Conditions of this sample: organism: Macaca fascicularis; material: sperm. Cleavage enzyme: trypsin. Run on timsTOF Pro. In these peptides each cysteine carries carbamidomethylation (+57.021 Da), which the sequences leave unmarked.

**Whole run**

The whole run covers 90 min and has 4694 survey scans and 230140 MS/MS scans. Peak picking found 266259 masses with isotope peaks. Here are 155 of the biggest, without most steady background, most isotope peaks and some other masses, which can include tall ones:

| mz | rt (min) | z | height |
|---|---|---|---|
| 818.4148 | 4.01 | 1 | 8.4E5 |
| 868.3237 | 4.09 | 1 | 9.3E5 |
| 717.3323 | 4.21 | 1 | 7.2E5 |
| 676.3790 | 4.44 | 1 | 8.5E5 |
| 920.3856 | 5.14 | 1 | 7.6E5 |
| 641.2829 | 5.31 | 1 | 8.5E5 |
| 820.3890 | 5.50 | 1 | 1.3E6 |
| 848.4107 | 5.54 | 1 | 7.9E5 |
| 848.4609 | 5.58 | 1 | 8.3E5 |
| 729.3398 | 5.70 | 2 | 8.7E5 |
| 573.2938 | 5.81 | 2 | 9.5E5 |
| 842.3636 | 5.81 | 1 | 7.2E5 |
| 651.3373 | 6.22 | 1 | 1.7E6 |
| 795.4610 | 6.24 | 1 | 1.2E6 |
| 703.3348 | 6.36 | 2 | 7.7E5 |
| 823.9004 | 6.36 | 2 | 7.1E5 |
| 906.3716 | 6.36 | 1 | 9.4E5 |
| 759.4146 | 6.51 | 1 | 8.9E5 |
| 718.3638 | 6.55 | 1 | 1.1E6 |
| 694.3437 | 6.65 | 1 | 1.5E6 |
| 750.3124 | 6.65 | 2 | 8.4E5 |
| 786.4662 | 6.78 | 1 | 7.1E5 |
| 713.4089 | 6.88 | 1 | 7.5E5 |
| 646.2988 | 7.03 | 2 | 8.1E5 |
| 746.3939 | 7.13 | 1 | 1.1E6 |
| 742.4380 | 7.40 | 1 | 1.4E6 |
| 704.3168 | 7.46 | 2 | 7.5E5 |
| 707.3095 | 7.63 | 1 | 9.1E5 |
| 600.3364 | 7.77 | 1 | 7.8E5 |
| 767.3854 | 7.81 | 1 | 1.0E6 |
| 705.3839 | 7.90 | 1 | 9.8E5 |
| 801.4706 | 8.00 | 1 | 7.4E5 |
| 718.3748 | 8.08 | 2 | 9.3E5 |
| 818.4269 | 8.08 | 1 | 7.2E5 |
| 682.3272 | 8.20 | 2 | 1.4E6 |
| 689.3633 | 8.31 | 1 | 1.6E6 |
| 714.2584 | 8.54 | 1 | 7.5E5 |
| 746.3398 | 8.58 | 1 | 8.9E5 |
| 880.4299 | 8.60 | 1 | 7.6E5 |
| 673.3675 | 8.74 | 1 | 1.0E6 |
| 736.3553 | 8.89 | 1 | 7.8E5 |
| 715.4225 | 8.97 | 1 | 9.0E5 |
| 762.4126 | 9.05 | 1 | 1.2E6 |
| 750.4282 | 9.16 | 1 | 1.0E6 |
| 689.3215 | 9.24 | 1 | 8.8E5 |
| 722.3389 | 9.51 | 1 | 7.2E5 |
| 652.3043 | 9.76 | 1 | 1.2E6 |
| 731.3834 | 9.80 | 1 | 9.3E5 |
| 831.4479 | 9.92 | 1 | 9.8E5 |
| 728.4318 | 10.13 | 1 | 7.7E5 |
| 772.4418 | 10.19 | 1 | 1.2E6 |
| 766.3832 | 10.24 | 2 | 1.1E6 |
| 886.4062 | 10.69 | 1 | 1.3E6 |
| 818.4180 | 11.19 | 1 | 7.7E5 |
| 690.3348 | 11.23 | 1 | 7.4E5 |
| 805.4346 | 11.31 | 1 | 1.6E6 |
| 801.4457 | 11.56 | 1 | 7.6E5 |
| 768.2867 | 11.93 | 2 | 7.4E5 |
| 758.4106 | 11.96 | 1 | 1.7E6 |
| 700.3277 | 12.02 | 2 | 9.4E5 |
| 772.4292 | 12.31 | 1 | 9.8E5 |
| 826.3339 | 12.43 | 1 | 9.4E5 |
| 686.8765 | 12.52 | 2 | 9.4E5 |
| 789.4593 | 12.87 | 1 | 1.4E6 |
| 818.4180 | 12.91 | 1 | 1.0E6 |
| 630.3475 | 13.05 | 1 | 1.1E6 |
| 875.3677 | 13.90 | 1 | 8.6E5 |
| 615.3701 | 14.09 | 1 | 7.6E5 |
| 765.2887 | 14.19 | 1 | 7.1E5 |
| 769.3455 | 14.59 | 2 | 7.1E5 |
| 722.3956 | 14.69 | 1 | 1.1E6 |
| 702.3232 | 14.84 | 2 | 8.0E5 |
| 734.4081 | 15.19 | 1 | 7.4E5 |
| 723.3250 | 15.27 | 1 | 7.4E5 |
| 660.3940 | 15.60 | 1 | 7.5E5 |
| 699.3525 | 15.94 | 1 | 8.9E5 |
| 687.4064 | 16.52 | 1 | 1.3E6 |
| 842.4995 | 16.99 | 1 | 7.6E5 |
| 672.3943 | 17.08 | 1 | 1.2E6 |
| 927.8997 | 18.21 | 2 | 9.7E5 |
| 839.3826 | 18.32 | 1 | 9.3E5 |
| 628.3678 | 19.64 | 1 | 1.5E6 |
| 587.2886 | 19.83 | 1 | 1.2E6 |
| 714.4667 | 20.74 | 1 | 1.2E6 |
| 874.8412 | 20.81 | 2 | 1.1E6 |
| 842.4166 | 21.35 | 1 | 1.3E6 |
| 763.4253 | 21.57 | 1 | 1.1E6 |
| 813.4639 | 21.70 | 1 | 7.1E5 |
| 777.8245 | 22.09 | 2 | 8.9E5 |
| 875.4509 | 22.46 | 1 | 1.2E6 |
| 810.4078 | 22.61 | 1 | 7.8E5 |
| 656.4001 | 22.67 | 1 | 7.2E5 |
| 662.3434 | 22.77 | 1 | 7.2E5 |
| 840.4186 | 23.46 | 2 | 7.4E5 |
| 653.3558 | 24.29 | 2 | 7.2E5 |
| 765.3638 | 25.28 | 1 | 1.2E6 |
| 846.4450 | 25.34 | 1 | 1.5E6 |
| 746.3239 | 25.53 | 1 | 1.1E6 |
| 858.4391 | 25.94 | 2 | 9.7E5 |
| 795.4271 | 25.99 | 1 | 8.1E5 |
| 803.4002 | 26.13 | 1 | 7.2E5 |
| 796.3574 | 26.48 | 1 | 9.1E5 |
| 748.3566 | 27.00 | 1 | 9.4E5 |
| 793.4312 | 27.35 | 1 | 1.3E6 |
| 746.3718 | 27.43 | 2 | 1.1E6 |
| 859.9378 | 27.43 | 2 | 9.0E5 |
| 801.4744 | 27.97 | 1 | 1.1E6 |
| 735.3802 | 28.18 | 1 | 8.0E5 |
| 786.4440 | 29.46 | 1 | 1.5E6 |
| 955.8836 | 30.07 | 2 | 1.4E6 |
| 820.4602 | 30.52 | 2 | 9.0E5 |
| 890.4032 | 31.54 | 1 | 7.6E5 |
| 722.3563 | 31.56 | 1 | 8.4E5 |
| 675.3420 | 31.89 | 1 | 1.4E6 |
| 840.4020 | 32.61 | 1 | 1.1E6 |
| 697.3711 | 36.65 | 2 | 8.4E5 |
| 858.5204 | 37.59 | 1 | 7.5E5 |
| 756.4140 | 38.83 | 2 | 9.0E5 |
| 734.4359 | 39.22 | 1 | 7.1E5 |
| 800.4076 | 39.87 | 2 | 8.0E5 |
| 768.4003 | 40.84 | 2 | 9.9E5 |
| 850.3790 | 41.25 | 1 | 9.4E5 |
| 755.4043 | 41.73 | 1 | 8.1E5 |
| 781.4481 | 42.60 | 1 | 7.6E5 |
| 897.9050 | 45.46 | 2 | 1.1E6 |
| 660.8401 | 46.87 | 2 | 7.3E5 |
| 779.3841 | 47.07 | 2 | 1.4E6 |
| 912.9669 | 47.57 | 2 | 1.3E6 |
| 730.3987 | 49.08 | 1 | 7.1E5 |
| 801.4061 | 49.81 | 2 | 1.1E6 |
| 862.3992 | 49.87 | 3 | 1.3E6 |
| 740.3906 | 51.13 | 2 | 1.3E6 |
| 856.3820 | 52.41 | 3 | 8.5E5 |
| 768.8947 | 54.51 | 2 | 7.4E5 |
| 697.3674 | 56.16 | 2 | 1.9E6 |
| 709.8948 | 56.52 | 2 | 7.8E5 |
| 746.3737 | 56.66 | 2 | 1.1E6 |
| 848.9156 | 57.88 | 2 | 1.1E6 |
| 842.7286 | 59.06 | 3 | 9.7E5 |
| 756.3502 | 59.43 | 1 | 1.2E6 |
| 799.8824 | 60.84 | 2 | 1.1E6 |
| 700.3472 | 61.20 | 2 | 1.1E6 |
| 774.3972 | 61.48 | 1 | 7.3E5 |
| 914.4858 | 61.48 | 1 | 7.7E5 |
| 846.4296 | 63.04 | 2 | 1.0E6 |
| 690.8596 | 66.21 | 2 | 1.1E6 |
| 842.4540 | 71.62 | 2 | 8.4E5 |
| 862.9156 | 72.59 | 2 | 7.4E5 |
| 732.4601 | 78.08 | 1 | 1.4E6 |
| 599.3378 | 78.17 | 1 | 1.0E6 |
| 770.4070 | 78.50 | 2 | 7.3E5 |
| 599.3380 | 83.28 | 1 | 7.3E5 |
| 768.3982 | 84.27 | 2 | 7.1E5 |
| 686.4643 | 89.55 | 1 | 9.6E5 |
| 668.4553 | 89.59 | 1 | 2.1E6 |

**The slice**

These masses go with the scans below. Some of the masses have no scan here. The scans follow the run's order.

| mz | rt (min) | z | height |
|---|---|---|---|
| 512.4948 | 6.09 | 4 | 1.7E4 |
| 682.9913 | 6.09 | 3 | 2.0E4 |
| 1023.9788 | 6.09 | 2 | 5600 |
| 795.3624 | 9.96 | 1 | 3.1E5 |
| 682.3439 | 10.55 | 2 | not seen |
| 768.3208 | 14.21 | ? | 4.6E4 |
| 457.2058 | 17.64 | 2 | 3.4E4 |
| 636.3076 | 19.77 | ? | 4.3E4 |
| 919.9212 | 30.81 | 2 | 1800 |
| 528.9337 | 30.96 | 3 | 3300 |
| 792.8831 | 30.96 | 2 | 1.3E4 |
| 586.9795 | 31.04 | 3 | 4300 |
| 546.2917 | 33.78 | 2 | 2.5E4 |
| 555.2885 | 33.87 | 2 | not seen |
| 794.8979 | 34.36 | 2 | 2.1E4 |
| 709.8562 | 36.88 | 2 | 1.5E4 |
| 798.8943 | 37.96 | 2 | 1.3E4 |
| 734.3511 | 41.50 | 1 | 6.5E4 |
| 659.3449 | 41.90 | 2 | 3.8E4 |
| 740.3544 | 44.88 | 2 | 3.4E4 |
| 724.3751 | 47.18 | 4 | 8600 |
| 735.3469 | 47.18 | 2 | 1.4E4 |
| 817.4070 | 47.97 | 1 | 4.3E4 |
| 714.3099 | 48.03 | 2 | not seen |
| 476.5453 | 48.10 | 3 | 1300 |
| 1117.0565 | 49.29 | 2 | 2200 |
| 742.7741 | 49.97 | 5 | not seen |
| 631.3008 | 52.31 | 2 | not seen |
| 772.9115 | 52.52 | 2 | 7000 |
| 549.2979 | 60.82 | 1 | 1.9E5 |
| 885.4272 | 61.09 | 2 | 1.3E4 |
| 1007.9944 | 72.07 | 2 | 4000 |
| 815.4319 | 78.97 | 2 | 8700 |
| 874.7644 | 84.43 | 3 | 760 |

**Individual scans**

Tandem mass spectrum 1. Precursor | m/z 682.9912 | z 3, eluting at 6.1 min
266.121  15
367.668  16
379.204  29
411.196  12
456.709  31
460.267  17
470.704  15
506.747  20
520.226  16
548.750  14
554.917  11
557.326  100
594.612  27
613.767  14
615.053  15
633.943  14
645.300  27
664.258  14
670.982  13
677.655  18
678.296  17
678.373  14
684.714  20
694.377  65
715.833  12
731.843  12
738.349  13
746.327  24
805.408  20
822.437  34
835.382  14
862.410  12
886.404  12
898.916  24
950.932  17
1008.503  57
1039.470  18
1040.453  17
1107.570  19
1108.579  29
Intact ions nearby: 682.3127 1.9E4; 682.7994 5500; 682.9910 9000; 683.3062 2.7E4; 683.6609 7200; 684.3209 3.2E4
Matched peaks:
ion	m/z
y4	460.267
y5 +P	557.326
y6 +H	694.377
y7 +Q	822.437
y9 +GE	1008.503
y10 +V	1107.570
y12++ +CY	715.833
y15++ +QHT	898.916
y16+++ +H	645.300
b3 +IHQ	379.204
b7++	470.704
b8 +V	1039.470
b9++ +G	548.750
b15++	886.404
b16++ +E	950.932
y7-NH3	805.408
int(HQ)	266.121
Call: IHQHTCYVGEQHPALEK (0.99)

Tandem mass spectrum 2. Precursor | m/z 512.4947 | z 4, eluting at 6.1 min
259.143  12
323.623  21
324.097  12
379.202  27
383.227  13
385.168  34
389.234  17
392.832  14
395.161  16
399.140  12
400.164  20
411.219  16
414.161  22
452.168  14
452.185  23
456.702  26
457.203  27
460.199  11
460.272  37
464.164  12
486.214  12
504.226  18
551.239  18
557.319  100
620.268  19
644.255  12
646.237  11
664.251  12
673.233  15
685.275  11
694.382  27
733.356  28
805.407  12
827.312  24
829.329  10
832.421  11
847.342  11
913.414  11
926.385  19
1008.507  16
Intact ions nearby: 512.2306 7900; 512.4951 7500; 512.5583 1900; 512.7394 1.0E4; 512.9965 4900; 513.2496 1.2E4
The same neutral mass as scan 1, at another charge and at about the same time. Shared peaks include scan 1's b3, y4, y5, y6 and y9.
Matched peaks:
ion	m/z
y3 +LEK	389.234
y4 +A	460.272
y5 +P	557.319
y6 +H	694.382
y9 +GEQ	1008.507
b3 +IHQ	379.202
y7-NH3	805.407
int(EQH)	395.161
int(HTC)	399.140
int(PALE)	411.219
int(GEQH)	452.185
int(HQHT)	504.226
Call: IHQHTCYVGEQHPALEK (0.90)

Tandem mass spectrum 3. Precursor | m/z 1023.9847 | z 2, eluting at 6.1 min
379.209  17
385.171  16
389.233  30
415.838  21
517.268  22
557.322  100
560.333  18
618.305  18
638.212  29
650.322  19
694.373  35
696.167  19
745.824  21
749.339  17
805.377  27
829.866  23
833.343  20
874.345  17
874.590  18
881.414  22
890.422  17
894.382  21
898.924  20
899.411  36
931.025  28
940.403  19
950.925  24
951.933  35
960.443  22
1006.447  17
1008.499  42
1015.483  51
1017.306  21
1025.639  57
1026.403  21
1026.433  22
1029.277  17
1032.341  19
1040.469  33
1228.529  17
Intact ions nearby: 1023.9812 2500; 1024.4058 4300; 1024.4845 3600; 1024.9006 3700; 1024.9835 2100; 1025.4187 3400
The same neutral mass as scan 1, at another charge and at about the same time. Recurring here: that scan's b3, b16++, y5, y6, y9 and y15++.
Matched peaks:
ion	m/z
y3 +LEK	389.233
y5 +PA	557.322
y6 +H	694.373
y9 +GEQ	1008.499
y15++	898.924
b3 +IHQ	379.209
b7	940.403
b12++	745.824
b14++ +PA	829.866
b16++ +LE	950.925
parent-NH3++	1015.483
Call: IHQHTCYVGEQHPALEK (0.90)

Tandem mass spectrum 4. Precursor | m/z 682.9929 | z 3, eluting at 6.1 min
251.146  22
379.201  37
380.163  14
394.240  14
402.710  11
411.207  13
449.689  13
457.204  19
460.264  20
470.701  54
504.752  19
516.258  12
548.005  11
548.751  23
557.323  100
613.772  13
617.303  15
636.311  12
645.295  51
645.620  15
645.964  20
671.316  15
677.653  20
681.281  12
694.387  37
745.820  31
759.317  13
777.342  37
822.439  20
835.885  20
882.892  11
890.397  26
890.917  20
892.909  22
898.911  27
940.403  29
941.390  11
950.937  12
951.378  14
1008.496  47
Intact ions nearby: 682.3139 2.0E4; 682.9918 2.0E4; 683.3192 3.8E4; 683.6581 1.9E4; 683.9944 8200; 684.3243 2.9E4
Same neutral mass as scan 3, in a different charge state and at about the same time. The peaks in common include that scan's b3, b7, b12++, b16++, y5, y6, y9 and y15++.
Matched peaks:
ion	m/z
y4	460.264
y5 +P	557.323
y6 +H	694.387
y7 +Q	822.439
y9 +GE	1008.496
y9++	504.752
y15++	898.911
y16+++ +H	645.295
b2 +IH	251.146
b3 +Q	379.201
b4 +H	516.258
b5 +T	617.303
b6 +C	777.342
b7 +Y	940.403
b7++	470.701
b9++ +VG	548.751
b12++ +EQH	745.820
b16++	950.937
y7-H2O++	402.710
y15-NH3++	890.397
b6-H2O	759.317
b6-H2O++	380.163
Call: IHQHTCYVGEQHPALEK (0.99)

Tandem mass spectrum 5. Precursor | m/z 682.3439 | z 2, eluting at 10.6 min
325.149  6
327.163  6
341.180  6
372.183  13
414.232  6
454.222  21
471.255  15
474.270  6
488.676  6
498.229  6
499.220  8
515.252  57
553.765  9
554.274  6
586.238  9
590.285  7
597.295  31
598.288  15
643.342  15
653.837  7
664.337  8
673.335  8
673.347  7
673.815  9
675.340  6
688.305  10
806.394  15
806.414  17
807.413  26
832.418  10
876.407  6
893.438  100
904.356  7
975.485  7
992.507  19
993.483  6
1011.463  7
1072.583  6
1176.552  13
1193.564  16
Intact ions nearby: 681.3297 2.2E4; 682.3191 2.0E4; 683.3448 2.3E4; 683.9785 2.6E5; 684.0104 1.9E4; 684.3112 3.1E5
Matched peaks:
ion	m/z
y4	515.252
y5 +K	643.342
y6 +Y	806.414
y7 +S	893.438
y8 +V	992.507
y10 +SN	1193.564
y10++	597.295
y11++ +I	653.837
b4	372.183
b5 +V	471.255
y4-NH3	498.229
y7-NH3	876.407
y8-NH3	975.485
y10-NH3	1176.552
b5-NH3	454.222
b8-NH3	832.418
parent-H2O++	673.347
int(ISNV)	414.232
Call: GISNVSYKPNER (0.99)

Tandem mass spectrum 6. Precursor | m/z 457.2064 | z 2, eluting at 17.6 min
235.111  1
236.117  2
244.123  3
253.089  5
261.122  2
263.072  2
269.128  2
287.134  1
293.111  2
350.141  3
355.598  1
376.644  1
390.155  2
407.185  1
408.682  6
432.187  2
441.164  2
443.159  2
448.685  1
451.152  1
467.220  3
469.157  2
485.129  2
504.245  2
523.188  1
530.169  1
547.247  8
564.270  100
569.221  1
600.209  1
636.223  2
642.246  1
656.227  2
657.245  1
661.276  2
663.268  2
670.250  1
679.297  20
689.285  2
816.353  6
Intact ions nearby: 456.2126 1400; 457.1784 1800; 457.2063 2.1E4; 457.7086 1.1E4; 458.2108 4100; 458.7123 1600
Matched peaks:
ion	m/z
y3 +YER	467.220
y4 +P	564.270
y5 +D	679.297
y6 +H	816.353
y6++	408.682
b3 +PHD	350.141
y2-NH3	287.134
y4-NH3	547.247
int(HD)	253.089
int(PY)	261.122
int(YE)	293.111
Call: PHDPYER (0.98)

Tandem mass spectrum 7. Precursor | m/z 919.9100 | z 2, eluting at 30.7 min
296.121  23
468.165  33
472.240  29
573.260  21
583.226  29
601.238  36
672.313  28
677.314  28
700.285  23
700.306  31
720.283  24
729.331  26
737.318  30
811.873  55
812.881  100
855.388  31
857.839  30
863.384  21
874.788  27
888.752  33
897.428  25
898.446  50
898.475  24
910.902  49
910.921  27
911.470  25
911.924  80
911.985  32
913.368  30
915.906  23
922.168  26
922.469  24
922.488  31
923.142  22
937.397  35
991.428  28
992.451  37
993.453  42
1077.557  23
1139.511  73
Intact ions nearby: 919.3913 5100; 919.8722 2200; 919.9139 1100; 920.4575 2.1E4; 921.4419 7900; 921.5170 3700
Matched peaks:
ion	m/z
y9	992.451
y10 +F	1139.511
y12++ +DV	677.314
y15++ +PAT	811.873
y16++ +S	855.388
b6	601.238
b7 +V	700.306
b10 +FGS	991.428
y4-NH3	472.240
y6-H2O	729.331
b3-H2O	296.121
b6-H2O	583.226
a7	672.313
parent-H2O++	910.921
y9 iso1	993.453
Call: ESPATDVFGSTEEGEKR (0.90)

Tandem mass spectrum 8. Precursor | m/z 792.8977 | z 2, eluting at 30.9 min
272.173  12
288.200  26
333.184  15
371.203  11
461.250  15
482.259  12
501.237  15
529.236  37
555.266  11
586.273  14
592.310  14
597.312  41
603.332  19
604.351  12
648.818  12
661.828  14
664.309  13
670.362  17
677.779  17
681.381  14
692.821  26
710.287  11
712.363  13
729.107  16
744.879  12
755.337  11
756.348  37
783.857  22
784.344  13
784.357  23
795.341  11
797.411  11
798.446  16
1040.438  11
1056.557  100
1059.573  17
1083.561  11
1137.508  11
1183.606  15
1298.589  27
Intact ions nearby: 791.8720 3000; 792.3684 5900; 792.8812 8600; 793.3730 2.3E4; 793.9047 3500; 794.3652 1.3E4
Matched peaks:
ion	m/z
y2 +LR	288.200
y9	1056.557
y10++ +H	597.312
y11++ +E	661.828
b4	529.236
a4	501.237
Call: YVEHPQIDSLDLR (0.90)

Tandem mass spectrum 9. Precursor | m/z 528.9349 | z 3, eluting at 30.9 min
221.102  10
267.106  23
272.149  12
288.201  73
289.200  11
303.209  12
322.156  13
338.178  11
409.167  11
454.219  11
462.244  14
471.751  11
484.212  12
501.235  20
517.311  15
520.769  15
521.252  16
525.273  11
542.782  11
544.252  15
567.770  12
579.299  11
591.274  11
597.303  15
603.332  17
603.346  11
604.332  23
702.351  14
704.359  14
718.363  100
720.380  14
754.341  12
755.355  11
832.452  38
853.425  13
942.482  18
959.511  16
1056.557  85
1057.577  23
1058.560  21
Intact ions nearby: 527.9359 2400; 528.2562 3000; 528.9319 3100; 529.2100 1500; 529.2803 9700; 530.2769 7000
Same neutral mass as scan 8, at another charge and at about the same time. Shared peaks include scan 8's y2, y9 and y10++.
Matched peaks:
ion	m/z
y2 +LR	288.201
y5 +SLD	603.346
y6 +D	718.363
y8 +QI	959.511
y9 +P	1056.557
y10++ +H	597.303
b6	754.341
y8-NH3	942.482
y8-NH3++	471.751
y12-H2O++	702.351
int(EH)	267.106
Call: YVEHPQIDSLDLR (0.99)

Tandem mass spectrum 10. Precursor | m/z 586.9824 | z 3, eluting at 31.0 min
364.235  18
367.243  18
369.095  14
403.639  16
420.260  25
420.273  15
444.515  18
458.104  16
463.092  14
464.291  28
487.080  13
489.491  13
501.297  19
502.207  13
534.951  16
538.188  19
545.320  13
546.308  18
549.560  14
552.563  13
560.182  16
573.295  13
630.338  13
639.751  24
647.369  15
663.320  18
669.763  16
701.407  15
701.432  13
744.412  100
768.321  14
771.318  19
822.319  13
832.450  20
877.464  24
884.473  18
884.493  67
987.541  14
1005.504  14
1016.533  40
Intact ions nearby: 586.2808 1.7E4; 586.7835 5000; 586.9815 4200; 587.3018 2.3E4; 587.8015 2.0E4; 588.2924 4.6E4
Matched peaks:
ion	m/z
y5	647.369
y6 +P	744.412
b3 +LPR	367.243
b4 +P	464.291
b8	884.493
y4-NH3	501.297
y5-NH3	630.338
Call: LPRPPPPEMPESLK(carb)K (0.35); else another sequence or form (0.65)

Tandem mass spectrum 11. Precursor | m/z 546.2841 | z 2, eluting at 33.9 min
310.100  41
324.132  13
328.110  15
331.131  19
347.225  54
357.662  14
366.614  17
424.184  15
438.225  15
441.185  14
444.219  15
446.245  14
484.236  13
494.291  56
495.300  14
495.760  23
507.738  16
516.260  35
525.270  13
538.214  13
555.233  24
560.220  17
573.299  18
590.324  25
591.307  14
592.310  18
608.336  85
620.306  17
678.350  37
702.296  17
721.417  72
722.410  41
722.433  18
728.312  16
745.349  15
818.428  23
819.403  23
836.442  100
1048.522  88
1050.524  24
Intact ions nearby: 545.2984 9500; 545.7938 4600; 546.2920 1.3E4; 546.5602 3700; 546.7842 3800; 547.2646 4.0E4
Matched peaks:
ion	m/z
y3 +SLK	347.225
y4 +F	494.291
y5 +N	608.336
y6 +L	721.417
y7 +D	836.442
b5	484.236
b7 +NF	745.349
y5-H2O	590.324
y5-NH3	591.307
y7-H2O	818.428
b7-NH3	728.312
Call: AT(-h2o)TDLNFSLK (0.40); else ATT(-h2o)DLNFSLK (0.40); else another sequence or form (0.20)
Positional isomers that this scan does not fully resolve.

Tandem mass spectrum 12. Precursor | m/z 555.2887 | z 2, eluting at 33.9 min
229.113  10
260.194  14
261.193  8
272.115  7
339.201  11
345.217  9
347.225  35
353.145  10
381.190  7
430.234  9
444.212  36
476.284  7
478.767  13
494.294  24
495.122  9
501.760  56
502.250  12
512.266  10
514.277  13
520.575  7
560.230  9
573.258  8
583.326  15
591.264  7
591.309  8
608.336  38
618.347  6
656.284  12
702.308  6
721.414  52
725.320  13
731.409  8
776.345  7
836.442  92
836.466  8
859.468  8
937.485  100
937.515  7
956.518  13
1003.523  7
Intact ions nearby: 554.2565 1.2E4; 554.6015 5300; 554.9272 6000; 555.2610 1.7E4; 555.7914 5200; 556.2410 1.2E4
Matched peaks:
ion	m/z
y2 +LK	260.194
y3 +S	347.225
y4 +F	494.294
y5 +N	608.336
y6 +L	721.414
y7 +D	836.442
y8 +T	937.485
b5	502.250
y4-H2O	476.284
y5-NH3	591.309
Call: ATTDLNFSLK (0.99)

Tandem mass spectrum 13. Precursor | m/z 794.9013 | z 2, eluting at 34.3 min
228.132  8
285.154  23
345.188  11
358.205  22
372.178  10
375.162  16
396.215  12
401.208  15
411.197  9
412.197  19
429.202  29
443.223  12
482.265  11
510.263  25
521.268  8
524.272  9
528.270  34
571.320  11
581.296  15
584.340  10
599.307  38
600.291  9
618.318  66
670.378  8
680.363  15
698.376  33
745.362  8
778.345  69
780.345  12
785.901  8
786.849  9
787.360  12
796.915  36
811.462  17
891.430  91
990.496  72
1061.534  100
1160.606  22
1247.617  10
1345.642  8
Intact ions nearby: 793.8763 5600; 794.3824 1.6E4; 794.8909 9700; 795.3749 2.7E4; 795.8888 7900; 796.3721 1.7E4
Matched peaks:
ion	m/z
y3 +NPK	358.205
y4 +Y	521.268
y5 +P	618.318
y6 +C	778.345
y7 +L	891.430
y8 +V	990.496
y9 +A	1061.534
y10 +V	1160.606
b3 +GVA	228.132
b4 +G	285.154
b6 +GS	429.202
b7 +V	528.270
b8 +A	599.307
b9 +V	698.376
b10 +L	811.462
b14	1345.642
b6-H2O	411.197
b7-H2O	510.263
b8-H2O	581.296
b9-H2O	680.363
a6	401.208
a9	670.378
parent-H2O++	785.901
int(PYN)	375.162
Call: GVAGGSVAVLCPYNPK (0.99)

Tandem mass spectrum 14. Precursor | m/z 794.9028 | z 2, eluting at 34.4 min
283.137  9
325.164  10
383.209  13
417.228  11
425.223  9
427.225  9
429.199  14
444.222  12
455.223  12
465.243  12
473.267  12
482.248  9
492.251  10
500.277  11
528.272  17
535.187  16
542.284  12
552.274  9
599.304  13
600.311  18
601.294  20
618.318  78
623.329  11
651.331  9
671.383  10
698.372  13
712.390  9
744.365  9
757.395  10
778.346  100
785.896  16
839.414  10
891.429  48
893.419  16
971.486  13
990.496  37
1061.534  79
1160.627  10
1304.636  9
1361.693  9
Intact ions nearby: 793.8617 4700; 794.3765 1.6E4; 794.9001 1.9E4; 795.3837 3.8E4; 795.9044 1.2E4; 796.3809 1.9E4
Same precursor as scan 13 and at about the same time. Recurring here: scan 13's b7, b8, b9, y5, y6, y7, y8 and y9.
Matched peaks:
ion	m/z
y5	618.318
y6 +C	778.346
y7 +L	891.429
y8 +V	990.496
y9 +A	1061.534
b6	429.199
b7 +V	528.272
b8 +A	599.304
b9 +V	698.372
b11 +LC	971.486
y5-NH3	601.294
y15-H2O++	757.395
a7	500.277
parent-H2O++	785.896
int(AVLC)	444.222
int(CPYN)	535.187
Call: GVAGGSVAVLCPYNPK (0.90)

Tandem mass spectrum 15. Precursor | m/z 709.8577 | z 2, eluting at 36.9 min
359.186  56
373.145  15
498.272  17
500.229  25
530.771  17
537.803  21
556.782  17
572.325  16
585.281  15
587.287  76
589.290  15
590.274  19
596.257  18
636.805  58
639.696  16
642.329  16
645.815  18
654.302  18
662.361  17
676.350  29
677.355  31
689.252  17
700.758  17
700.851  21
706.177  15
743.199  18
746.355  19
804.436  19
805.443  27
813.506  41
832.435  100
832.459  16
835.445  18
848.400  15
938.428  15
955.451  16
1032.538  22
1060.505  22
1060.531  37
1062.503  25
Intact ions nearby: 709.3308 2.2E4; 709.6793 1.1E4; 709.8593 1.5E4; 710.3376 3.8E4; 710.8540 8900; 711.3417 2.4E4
Matched peaks:
ion	m/z
y3 +PDK	359.186
y5 +PM	587.287
y9	955.451
b6	676.350
b8 +GV	832.435
b10 +PM	1060.531
b10++	530.771
b12++ +PD	636.805
y9-NH3	938.428
a10	1032.538
parent-H2O++	700.851
Call: HLGRPDGVPMPDK (0.65); else another sequence or form (0.35)

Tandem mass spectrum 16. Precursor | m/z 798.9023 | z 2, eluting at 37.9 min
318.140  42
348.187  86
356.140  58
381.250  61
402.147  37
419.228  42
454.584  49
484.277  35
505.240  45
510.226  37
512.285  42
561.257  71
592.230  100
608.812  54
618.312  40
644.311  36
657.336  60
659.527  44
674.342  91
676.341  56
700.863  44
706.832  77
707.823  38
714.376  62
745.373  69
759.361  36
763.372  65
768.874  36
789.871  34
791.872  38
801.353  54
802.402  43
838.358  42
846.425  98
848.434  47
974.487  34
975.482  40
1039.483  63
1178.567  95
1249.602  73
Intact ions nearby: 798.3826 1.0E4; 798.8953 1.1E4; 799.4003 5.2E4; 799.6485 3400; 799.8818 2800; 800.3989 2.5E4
Matched peaks:
ion	m/z
y5	561.257
y6 +I	674.342
y7 +A	745.373
y8 +T	846.425
y9 +Q	974.487
y11 +GF	1178.567
y12 +A	1249.602
y13++ +Y	706.832
y14++ +L	763.372
b3 +ALY	348.187
b4 +A	419.228
y9 iso1	975.482
Call: ALYAGFQTAIGENNK (0.99)

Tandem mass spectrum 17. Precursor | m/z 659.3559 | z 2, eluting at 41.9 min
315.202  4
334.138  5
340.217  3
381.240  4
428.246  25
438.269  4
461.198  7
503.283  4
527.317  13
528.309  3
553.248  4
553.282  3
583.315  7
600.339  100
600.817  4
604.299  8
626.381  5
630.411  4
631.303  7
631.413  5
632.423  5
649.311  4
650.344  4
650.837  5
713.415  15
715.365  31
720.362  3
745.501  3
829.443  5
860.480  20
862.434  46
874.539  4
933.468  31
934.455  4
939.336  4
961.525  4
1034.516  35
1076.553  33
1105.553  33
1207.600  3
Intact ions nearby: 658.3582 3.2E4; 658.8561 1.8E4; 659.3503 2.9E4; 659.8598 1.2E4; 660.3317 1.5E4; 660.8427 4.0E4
Matched peaks:
ion	m/z
y5	503.283
y6 +P	600.339
y7 +D	715.365
y8 +F	862.434
y9 +A	933.468
y10 +T	1034.516
y11 +A	1105.553
y11++	553.282
y6-NH3	583.315
y12-H2O++	600.817
b5-H2O	438.269
parent-H2O++	650.344
parent-NH3++	650.837
int(AFD)	334.138
int(FDPT)	461.198
Call: VLATAFDPTLGGR (0.99)

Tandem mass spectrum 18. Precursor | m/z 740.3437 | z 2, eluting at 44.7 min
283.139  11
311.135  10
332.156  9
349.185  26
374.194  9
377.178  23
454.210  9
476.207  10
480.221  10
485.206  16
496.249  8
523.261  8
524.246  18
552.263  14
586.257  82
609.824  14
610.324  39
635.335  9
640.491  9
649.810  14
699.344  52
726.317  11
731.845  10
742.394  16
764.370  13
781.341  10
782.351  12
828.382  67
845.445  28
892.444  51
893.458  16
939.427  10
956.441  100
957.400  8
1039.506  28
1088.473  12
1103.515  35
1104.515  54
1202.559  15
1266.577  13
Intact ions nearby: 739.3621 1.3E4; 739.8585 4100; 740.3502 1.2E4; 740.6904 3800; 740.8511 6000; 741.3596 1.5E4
Matched peaks:
ion	m/z
y3 +M(ox)YR	485.206
y4 +T	586.257
y5 +L	699.344
y6 +E	828.382
y7 +Q	956.441
y8 +F	1103.515
y8++	552.263
y9 +Y	1266.577
b4	377.178
b5 +F	524.246
b7 +QE	781.341
y7-CH4SO	892.444
y7-NH3	939.427
y8-CH4SO	1039.506
a4	349.185
a5	496.249
parent-NH3++	731.845
int(YF)	311.135
Call: AAAYFQELTM(ox)YR (0.99)

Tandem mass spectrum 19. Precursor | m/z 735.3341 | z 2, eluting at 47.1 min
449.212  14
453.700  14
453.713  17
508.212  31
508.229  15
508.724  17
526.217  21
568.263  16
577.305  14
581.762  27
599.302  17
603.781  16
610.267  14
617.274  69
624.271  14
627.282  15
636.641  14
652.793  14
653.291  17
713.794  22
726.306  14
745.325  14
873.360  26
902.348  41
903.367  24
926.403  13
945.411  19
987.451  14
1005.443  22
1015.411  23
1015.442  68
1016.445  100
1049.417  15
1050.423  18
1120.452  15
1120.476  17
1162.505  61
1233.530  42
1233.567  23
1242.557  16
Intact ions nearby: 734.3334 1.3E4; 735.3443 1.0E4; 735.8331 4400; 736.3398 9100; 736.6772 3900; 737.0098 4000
Matched peaks:
ion	m/z
b8	873.360
b10 +AA	1015.442
b10++	508.229
b11 +F	1162.505
b11++	581.762
b12 +A	1233.567
b12++	617.274
b13++ +A	652.793
b7-H2O	726.306
b9-H2O	926.403
a10	987.451
b13++ iso1	653.291
Call: IDYGTGHEAAFAAF (0.45); else another sequence or form (0.55)

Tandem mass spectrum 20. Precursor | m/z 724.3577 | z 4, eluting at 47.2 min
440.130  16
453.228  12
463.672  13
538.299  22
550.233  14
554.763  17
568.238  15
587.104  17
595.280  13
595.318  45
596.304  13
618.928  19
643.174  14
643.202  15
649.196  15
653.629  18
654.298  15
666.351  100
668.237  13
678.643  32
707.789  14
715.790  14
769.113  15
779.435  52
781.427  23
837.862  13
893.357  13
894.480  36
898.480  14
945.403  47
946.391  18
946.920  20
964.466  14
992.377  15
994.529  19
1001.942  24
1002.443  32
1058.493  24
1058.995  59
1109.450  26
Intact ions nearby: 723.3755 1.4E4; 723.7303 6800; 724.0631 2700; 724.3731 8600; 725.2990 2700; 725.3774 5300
Matched peaks:
ion	m/z
y4	538.299
y5 +G	595.318
y6 +A	666.351
y7 +I	779.435
b9	1109.450
b14++	837.862
b16++ +SQ	945.403
b17++ +L	1001.942
b18++ +L	1058.493
b8-H2O	992.377
b17++ iso1	1002.443
b18++ iso1	1058.995
Call: RQEDCGYTVVNSHQSQLLIAGYLSR (0.90)

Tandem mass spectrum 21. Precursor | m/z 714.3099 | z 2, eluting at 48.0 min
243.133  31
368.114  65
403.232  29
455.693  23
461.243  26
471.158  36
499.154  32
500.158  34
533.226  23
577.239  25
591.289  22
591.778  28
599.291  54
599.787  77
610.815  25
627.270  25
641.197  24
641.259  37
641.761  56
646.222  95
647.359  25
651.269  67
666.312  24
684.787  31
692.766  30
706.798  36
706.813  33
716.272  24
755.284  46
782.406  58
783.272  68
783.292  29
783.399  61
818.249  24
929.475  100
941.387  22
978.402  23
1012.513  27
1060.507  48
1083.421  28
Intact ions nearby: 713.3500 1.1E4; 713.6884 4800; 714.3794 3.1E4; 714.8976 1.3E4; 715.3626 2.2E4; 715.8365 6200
Matched peaks:
ion	m/z
y4	403.232
y7 +HIE	782.406
y8 +F	929.475
y9 +M	1060.507
y10++ +H	599.291
b3 +DDH	368.114
b4 +M	499.154
b5 +F	646.222
b6 +H	783.292
b10++	577.239
b11++ +Q	641.259
a4	471.158
a6	755.284
b11++ iso1	641.761
Call: DDHMFHIEGAQK (0.99)

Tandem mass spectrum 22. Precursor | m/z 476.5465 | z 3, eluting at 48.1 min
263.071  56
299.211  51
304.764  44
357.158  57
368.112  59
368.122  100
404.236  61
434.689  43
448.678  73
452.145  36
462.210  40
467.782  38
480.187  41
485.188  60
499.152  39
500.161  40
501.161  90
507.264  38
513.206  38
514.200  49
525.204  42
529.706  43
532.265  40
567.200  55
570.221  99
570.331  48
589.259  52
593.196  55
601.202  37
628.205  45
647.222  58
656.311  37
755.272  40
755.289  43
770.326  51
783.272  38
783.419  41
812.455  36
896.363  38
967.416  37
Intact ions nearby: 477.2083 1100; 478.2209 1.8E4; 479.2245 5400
Matched peaks:
ion	m/z
y5	532.265
b3 +DDH	368.122
b4 +M	499.152
b6 +FH	783.272
b7 +I	896.363
b7++	448.678
b8++ +E	513.206
b5-H2O	628.205
a6	755.289
Call: DDHMFHIEGAQK (0.35); else another sequence or form (0.65)

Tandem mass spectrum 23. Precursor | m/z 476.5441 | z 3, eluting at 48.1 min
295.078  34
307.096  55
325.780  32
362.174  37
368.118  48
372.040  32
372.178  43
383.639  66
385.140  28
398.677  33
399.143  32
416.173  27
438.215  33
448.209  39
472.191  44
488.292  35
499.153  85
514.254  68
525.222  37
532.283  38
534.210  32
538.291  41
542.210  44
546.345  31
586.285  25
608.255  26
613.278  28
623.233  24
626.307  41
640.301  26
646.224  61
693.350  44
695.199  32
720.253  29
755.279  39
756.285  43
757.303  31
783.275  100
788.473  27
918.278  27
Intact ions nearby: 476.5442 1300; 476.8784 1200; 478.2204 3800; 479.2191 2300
Matched peaks:
ion	m/z
y5	532.283
b3 +DDH	368.118
b4 +M	499.153
b5 +F	646.224
b6 +H	783.275
y5-H2O	514.254
int(HMF)	416.173
Call: DDHMFHIEGAQK (0.40); else another sequence or form (0.60)

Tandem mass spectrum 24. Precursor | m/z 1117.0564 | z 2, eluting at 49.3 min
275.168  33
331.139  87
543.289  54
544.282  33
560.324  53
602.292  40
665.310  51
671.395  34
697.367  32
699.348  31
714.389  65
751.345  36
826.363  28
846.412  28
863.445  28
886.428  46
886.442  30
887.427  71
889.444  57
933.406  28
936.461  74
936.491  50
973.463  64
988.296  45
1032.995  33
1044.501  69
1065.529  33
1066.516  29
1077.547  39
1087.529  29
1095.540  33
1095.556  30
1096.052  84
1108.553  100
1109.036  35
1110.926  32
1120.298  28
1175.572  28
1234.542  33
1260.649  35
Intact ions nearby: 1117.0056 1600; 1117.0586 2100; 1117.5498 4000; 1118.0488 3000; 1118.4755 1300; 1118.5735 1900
Matched peaks:
ion	m/z
y2 +QK	275.168
y5 +NFE	665.310
y8 +GTI	936.461
y11 +PVQ	1260.649
b3 +AVC	331.139
b5 +VL	543.289
b6 +K(carb)	714.389
b8 +GD	886.442
b9 +S	973.463
b6-NH3	697.367
parent-NH3++	1108.553
int(CVLK(carb))	544.282
Call: AVCVLK(carb)GDSPVQGTINFEQK (0.40); else another sequence or form (0.60)

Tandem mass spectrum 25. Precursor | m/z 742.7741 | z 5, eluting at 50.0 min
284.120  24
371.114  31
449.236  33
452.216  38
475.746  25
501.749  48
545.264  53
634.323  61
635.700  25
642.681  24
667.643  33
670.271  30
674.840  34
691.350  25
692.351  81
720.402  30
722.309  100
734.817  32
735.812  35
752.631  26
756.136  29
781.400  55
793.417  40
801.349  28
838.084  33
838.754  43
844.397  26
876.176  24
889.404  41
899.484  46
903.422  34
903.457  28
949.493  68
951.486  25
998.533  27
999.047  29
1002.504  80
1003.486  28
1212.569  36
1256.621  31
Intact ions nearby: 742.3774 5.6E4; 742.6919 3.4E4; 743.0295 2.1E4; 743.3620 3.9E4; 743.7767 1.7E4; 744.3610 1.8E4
Matched peaks:
ion	m/z
y5	634.323
y6 +F	781.400
y8 +PA	949.493
y12++	674.840
y18++	998.533
y23++	1256.621
y23+++	838.084
y25+++ +PV	903.457
b6	691.350
b8 +PD	903.422
b8++	452.216
b9 +V	1002.504
b9++	501.749
Call: LPNQTHPDVPVGDESQAQVLHVVGDKPAFSFQPR (0.60); else another sequence or form (0.40)

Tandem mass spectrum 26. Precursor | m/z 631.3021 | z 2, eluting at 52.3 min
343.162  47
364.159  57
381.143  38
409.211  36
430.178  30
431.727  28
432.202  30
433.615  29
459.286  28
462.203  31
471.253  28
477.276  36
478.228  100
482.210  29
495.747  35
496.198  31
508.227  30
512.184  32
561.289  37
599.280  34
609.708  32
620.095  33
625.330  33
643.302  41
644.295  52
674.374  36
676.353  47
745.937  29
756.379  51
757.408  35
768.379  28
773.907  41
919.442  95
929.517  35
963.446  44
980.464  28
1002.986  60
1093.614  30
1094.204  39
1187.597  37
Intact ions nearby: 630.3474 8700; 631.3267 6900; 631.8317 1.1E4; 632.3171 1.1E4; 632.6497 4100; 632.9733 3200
Matched peaks:
ion	m/z
y3 +FDK	409.211
y5 +FS	643.302
y6 +I	756.379
y7 +Y	919.442
b3 +LND	343.162
y4-H2O	478.228
Call: LNDYIFSFDK (0.65); else another sequence or form (0.35)

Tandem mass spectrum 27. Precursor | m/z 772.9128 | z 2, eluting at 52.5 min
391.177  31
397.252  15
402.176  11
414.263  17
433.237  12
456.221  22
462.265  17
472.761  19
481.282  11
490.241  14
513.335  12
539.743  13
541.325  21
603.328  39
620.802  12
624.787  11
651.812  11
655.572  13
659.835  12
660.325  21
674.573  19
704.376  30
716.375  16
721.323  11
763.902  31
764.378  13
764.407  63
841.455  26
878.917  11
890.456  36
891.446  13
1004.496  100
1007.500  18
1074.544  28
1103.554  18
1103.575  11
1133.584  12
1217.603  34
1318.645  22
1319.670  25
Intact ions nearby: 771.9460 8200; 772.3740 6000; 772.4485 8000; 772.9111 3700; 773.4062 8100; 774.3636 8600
Matched peaks:
ion	m/z
y3 +EDK	391.177
y4 +V	490.241
y5 +L	603.328
y6 +T	704.376
y7 +W	890.456
y8 +N	1004.496
y9 +V	1103.575
y10 +N	1217.603
y11 +T	1318.645
y11++	659.835
y12++ +L	716.375
b5	541.325
b7 +NW	841.455
a5	513.335
parent-H2O++	763.902
parent-NH3++	764.407
int(NWT)	402.176
Call: ILTNVNWTLVEDK (0.99)

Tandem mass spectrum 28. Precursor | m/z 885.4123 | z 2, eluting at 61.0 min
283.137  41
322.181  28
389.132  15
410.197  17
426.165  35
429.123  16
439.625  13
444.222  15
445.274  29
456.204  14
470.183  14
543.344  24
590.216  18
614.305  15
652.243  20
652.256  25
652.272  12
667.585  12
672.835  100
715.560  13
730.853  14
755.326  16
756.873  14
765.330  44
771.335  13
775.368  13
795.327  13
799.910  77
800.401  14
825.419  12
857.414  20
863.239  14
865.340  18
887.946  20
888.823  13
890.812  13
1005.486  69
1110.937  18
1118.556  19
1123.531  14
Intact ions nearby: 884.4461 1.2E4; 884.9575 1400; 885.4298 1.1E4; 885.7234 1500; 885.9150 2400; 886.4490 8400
Matched peaks:
ion	m/z
y2 +FR	322.181
y8	1005.486
y9 +I	1118.556
y11++ +PE	672.835
b3 +YFD	426.165
b5 +PE	652.256
b6 +I	765.330
a2	283.137
int(PKDD)	456.204
Call: YFDPEIPKDDLDFR (0.45); else another sequence or form (0.55)

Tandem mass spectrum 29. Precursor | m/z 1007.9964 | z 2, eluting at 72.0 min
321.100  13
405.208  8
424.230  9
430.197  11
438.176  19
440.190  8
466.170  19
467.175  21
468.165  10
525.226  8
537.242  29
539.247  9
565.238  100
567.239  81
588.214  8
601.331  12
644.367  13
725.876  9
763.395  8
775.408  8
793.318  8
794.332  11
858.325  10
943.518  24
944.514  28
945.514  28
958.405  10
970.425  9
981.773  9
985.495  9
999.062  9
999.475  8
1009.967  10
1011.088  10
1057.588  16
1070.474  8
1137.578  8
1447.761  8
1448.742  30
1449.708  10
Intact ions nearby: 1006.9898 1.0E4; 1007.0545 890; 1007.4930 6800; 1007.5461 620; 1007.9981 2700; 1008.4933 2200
Matched peaks: none
Call: none found

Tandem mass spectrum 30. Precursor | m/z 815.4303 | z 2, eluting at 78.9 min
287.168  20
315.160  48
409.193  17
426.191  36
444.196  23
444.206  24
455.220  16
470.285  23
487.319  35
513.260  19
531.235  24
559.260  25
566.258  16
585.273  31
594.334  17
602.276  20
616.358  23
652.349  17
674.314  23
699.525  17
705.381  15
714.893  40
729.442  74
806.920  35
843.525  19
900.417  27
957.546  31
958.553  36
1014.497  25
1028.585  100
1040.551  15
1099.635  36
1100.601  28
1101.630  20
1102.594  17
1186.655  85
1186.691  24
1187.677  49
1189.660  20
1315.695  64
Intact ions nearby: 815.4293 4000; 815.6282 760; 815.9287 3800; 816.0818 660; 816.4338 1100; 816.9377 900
Matched peaks:
ion	m/z
y4	487.319
y5 +E	616.358
y6 +L	729.442
y8 +DL	957.546
y9 +A	1028.585
y10 +A	1099.635
y11 +S	1186.655
y12 +E	1315.695
y13++ +I	714.893
b3 +NSI	315.160
b4 +E	444.206
b5 +S	531.235
b6 +A	602.276
b10	1014.497
b4-H2O	426.191
a3	287.168
parent-NH3++	806.920
y8 iso1	958.553
Call: NSIESAADLLEQIVK (0.99)

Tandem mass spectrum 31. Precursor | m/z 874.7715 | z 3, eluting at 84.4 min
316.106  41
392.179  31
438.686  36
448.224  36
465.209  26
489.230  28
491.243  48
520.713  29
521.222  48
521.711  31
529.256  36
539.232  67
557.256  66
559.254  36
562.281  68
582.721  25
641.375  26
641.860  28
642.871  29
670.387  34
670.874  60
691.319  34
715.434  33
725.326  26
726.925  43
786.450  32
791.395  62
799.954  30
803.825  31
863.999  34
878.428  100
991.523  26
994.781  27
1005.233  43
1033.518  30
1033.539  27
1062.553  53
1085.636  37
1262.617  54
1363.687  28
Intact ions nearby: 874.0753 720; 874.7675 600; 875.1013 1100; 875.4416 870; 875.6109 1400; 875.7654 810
Matched peaks:
ion	m/z
y6	715.434
y12++	641.375
y19++	1033.539
b6	557.256
Call: PSSPSTPPCEMLGPVGIEAVLDQLK (0.60); else another sequence or form (0.40)

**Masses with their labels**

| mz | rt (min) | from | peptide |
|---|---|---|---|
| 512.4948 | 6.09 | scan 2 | IHQHTCYVGEQHPALEK |
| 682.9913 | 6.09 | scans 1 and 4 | IHQHTCYVGEQHPALEK |
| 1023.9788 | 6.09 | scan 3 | IHQHTCYVGEQHPALEK |
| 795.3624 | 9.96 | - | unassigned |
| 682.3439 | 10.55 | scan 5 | GISNVSYKPNER |
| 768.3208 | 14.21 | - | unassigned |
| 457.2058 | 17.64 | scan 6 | PHDPYER |
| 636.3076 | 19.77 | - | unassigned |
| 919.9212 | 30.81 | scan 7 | ESPATDVFGSTEEGEKR |
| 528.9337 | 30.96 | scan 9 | YVEHPQIDSLDLR |
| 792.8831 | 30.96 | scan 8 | YVEHPQIDSLDLR |
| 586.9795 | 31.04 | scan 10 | LPRPPPPEMPESLK(carb)K (only a guess) |
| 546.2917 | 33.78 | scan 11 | AT(-h2o)TDLNFSLK (site uncertain) |
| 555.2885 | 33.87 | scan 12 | ATTDLNFSLK |
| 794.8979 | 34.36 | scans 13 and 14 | GVAGGSVAVLCPYNPK |
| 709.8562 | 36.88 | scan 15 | HLGRPDGVPMPDK (uncertain) |
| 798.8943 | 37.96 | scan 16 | ALYAGFQTAIGENNK |
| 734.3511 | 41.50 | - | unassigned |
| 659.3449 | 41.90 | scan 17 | VLATAFDPTLGGR |
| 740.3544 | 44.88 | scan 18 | AAAYFQELTM(ox)YR |
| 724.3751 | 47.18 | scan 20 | RQEDCGYTVVNSHQSQLLIAGYLSR |
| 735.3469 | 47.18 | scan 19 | IDYGTGHEAAFAAF (only a guess) |
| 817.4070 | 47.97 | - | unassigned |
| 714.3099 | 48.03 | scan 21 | DDHMFHIEGAQK |
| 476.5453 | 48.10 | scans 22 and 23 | DDHMFHIEGAQK (only a guess) |
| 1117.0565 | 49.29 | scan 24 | AVCVLK(carb)GDSPVQGTINFEQK (only a guess) |
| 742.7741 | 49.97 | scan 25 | LPNQTHPDVPVGDESQAQVLHVVGDKPAFSFQPR (uncertain) |
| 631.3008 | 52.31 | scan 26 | LNDYIFSFDK (uncertain) |
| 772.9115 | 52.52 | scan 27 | ILTNVNWTLVEDK |
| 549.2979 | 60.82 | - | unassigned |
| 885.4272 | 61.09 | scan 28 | YFDPEIPKDDLDFR (only a guess) |
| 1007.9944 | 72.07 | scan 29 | unassigned |
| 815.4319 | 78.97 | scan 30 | NSIESAADLLEQIVK |
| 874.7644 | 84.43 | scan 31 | PSSPSTPPCEMLGPVGIEAVLDQLK (uncertain) |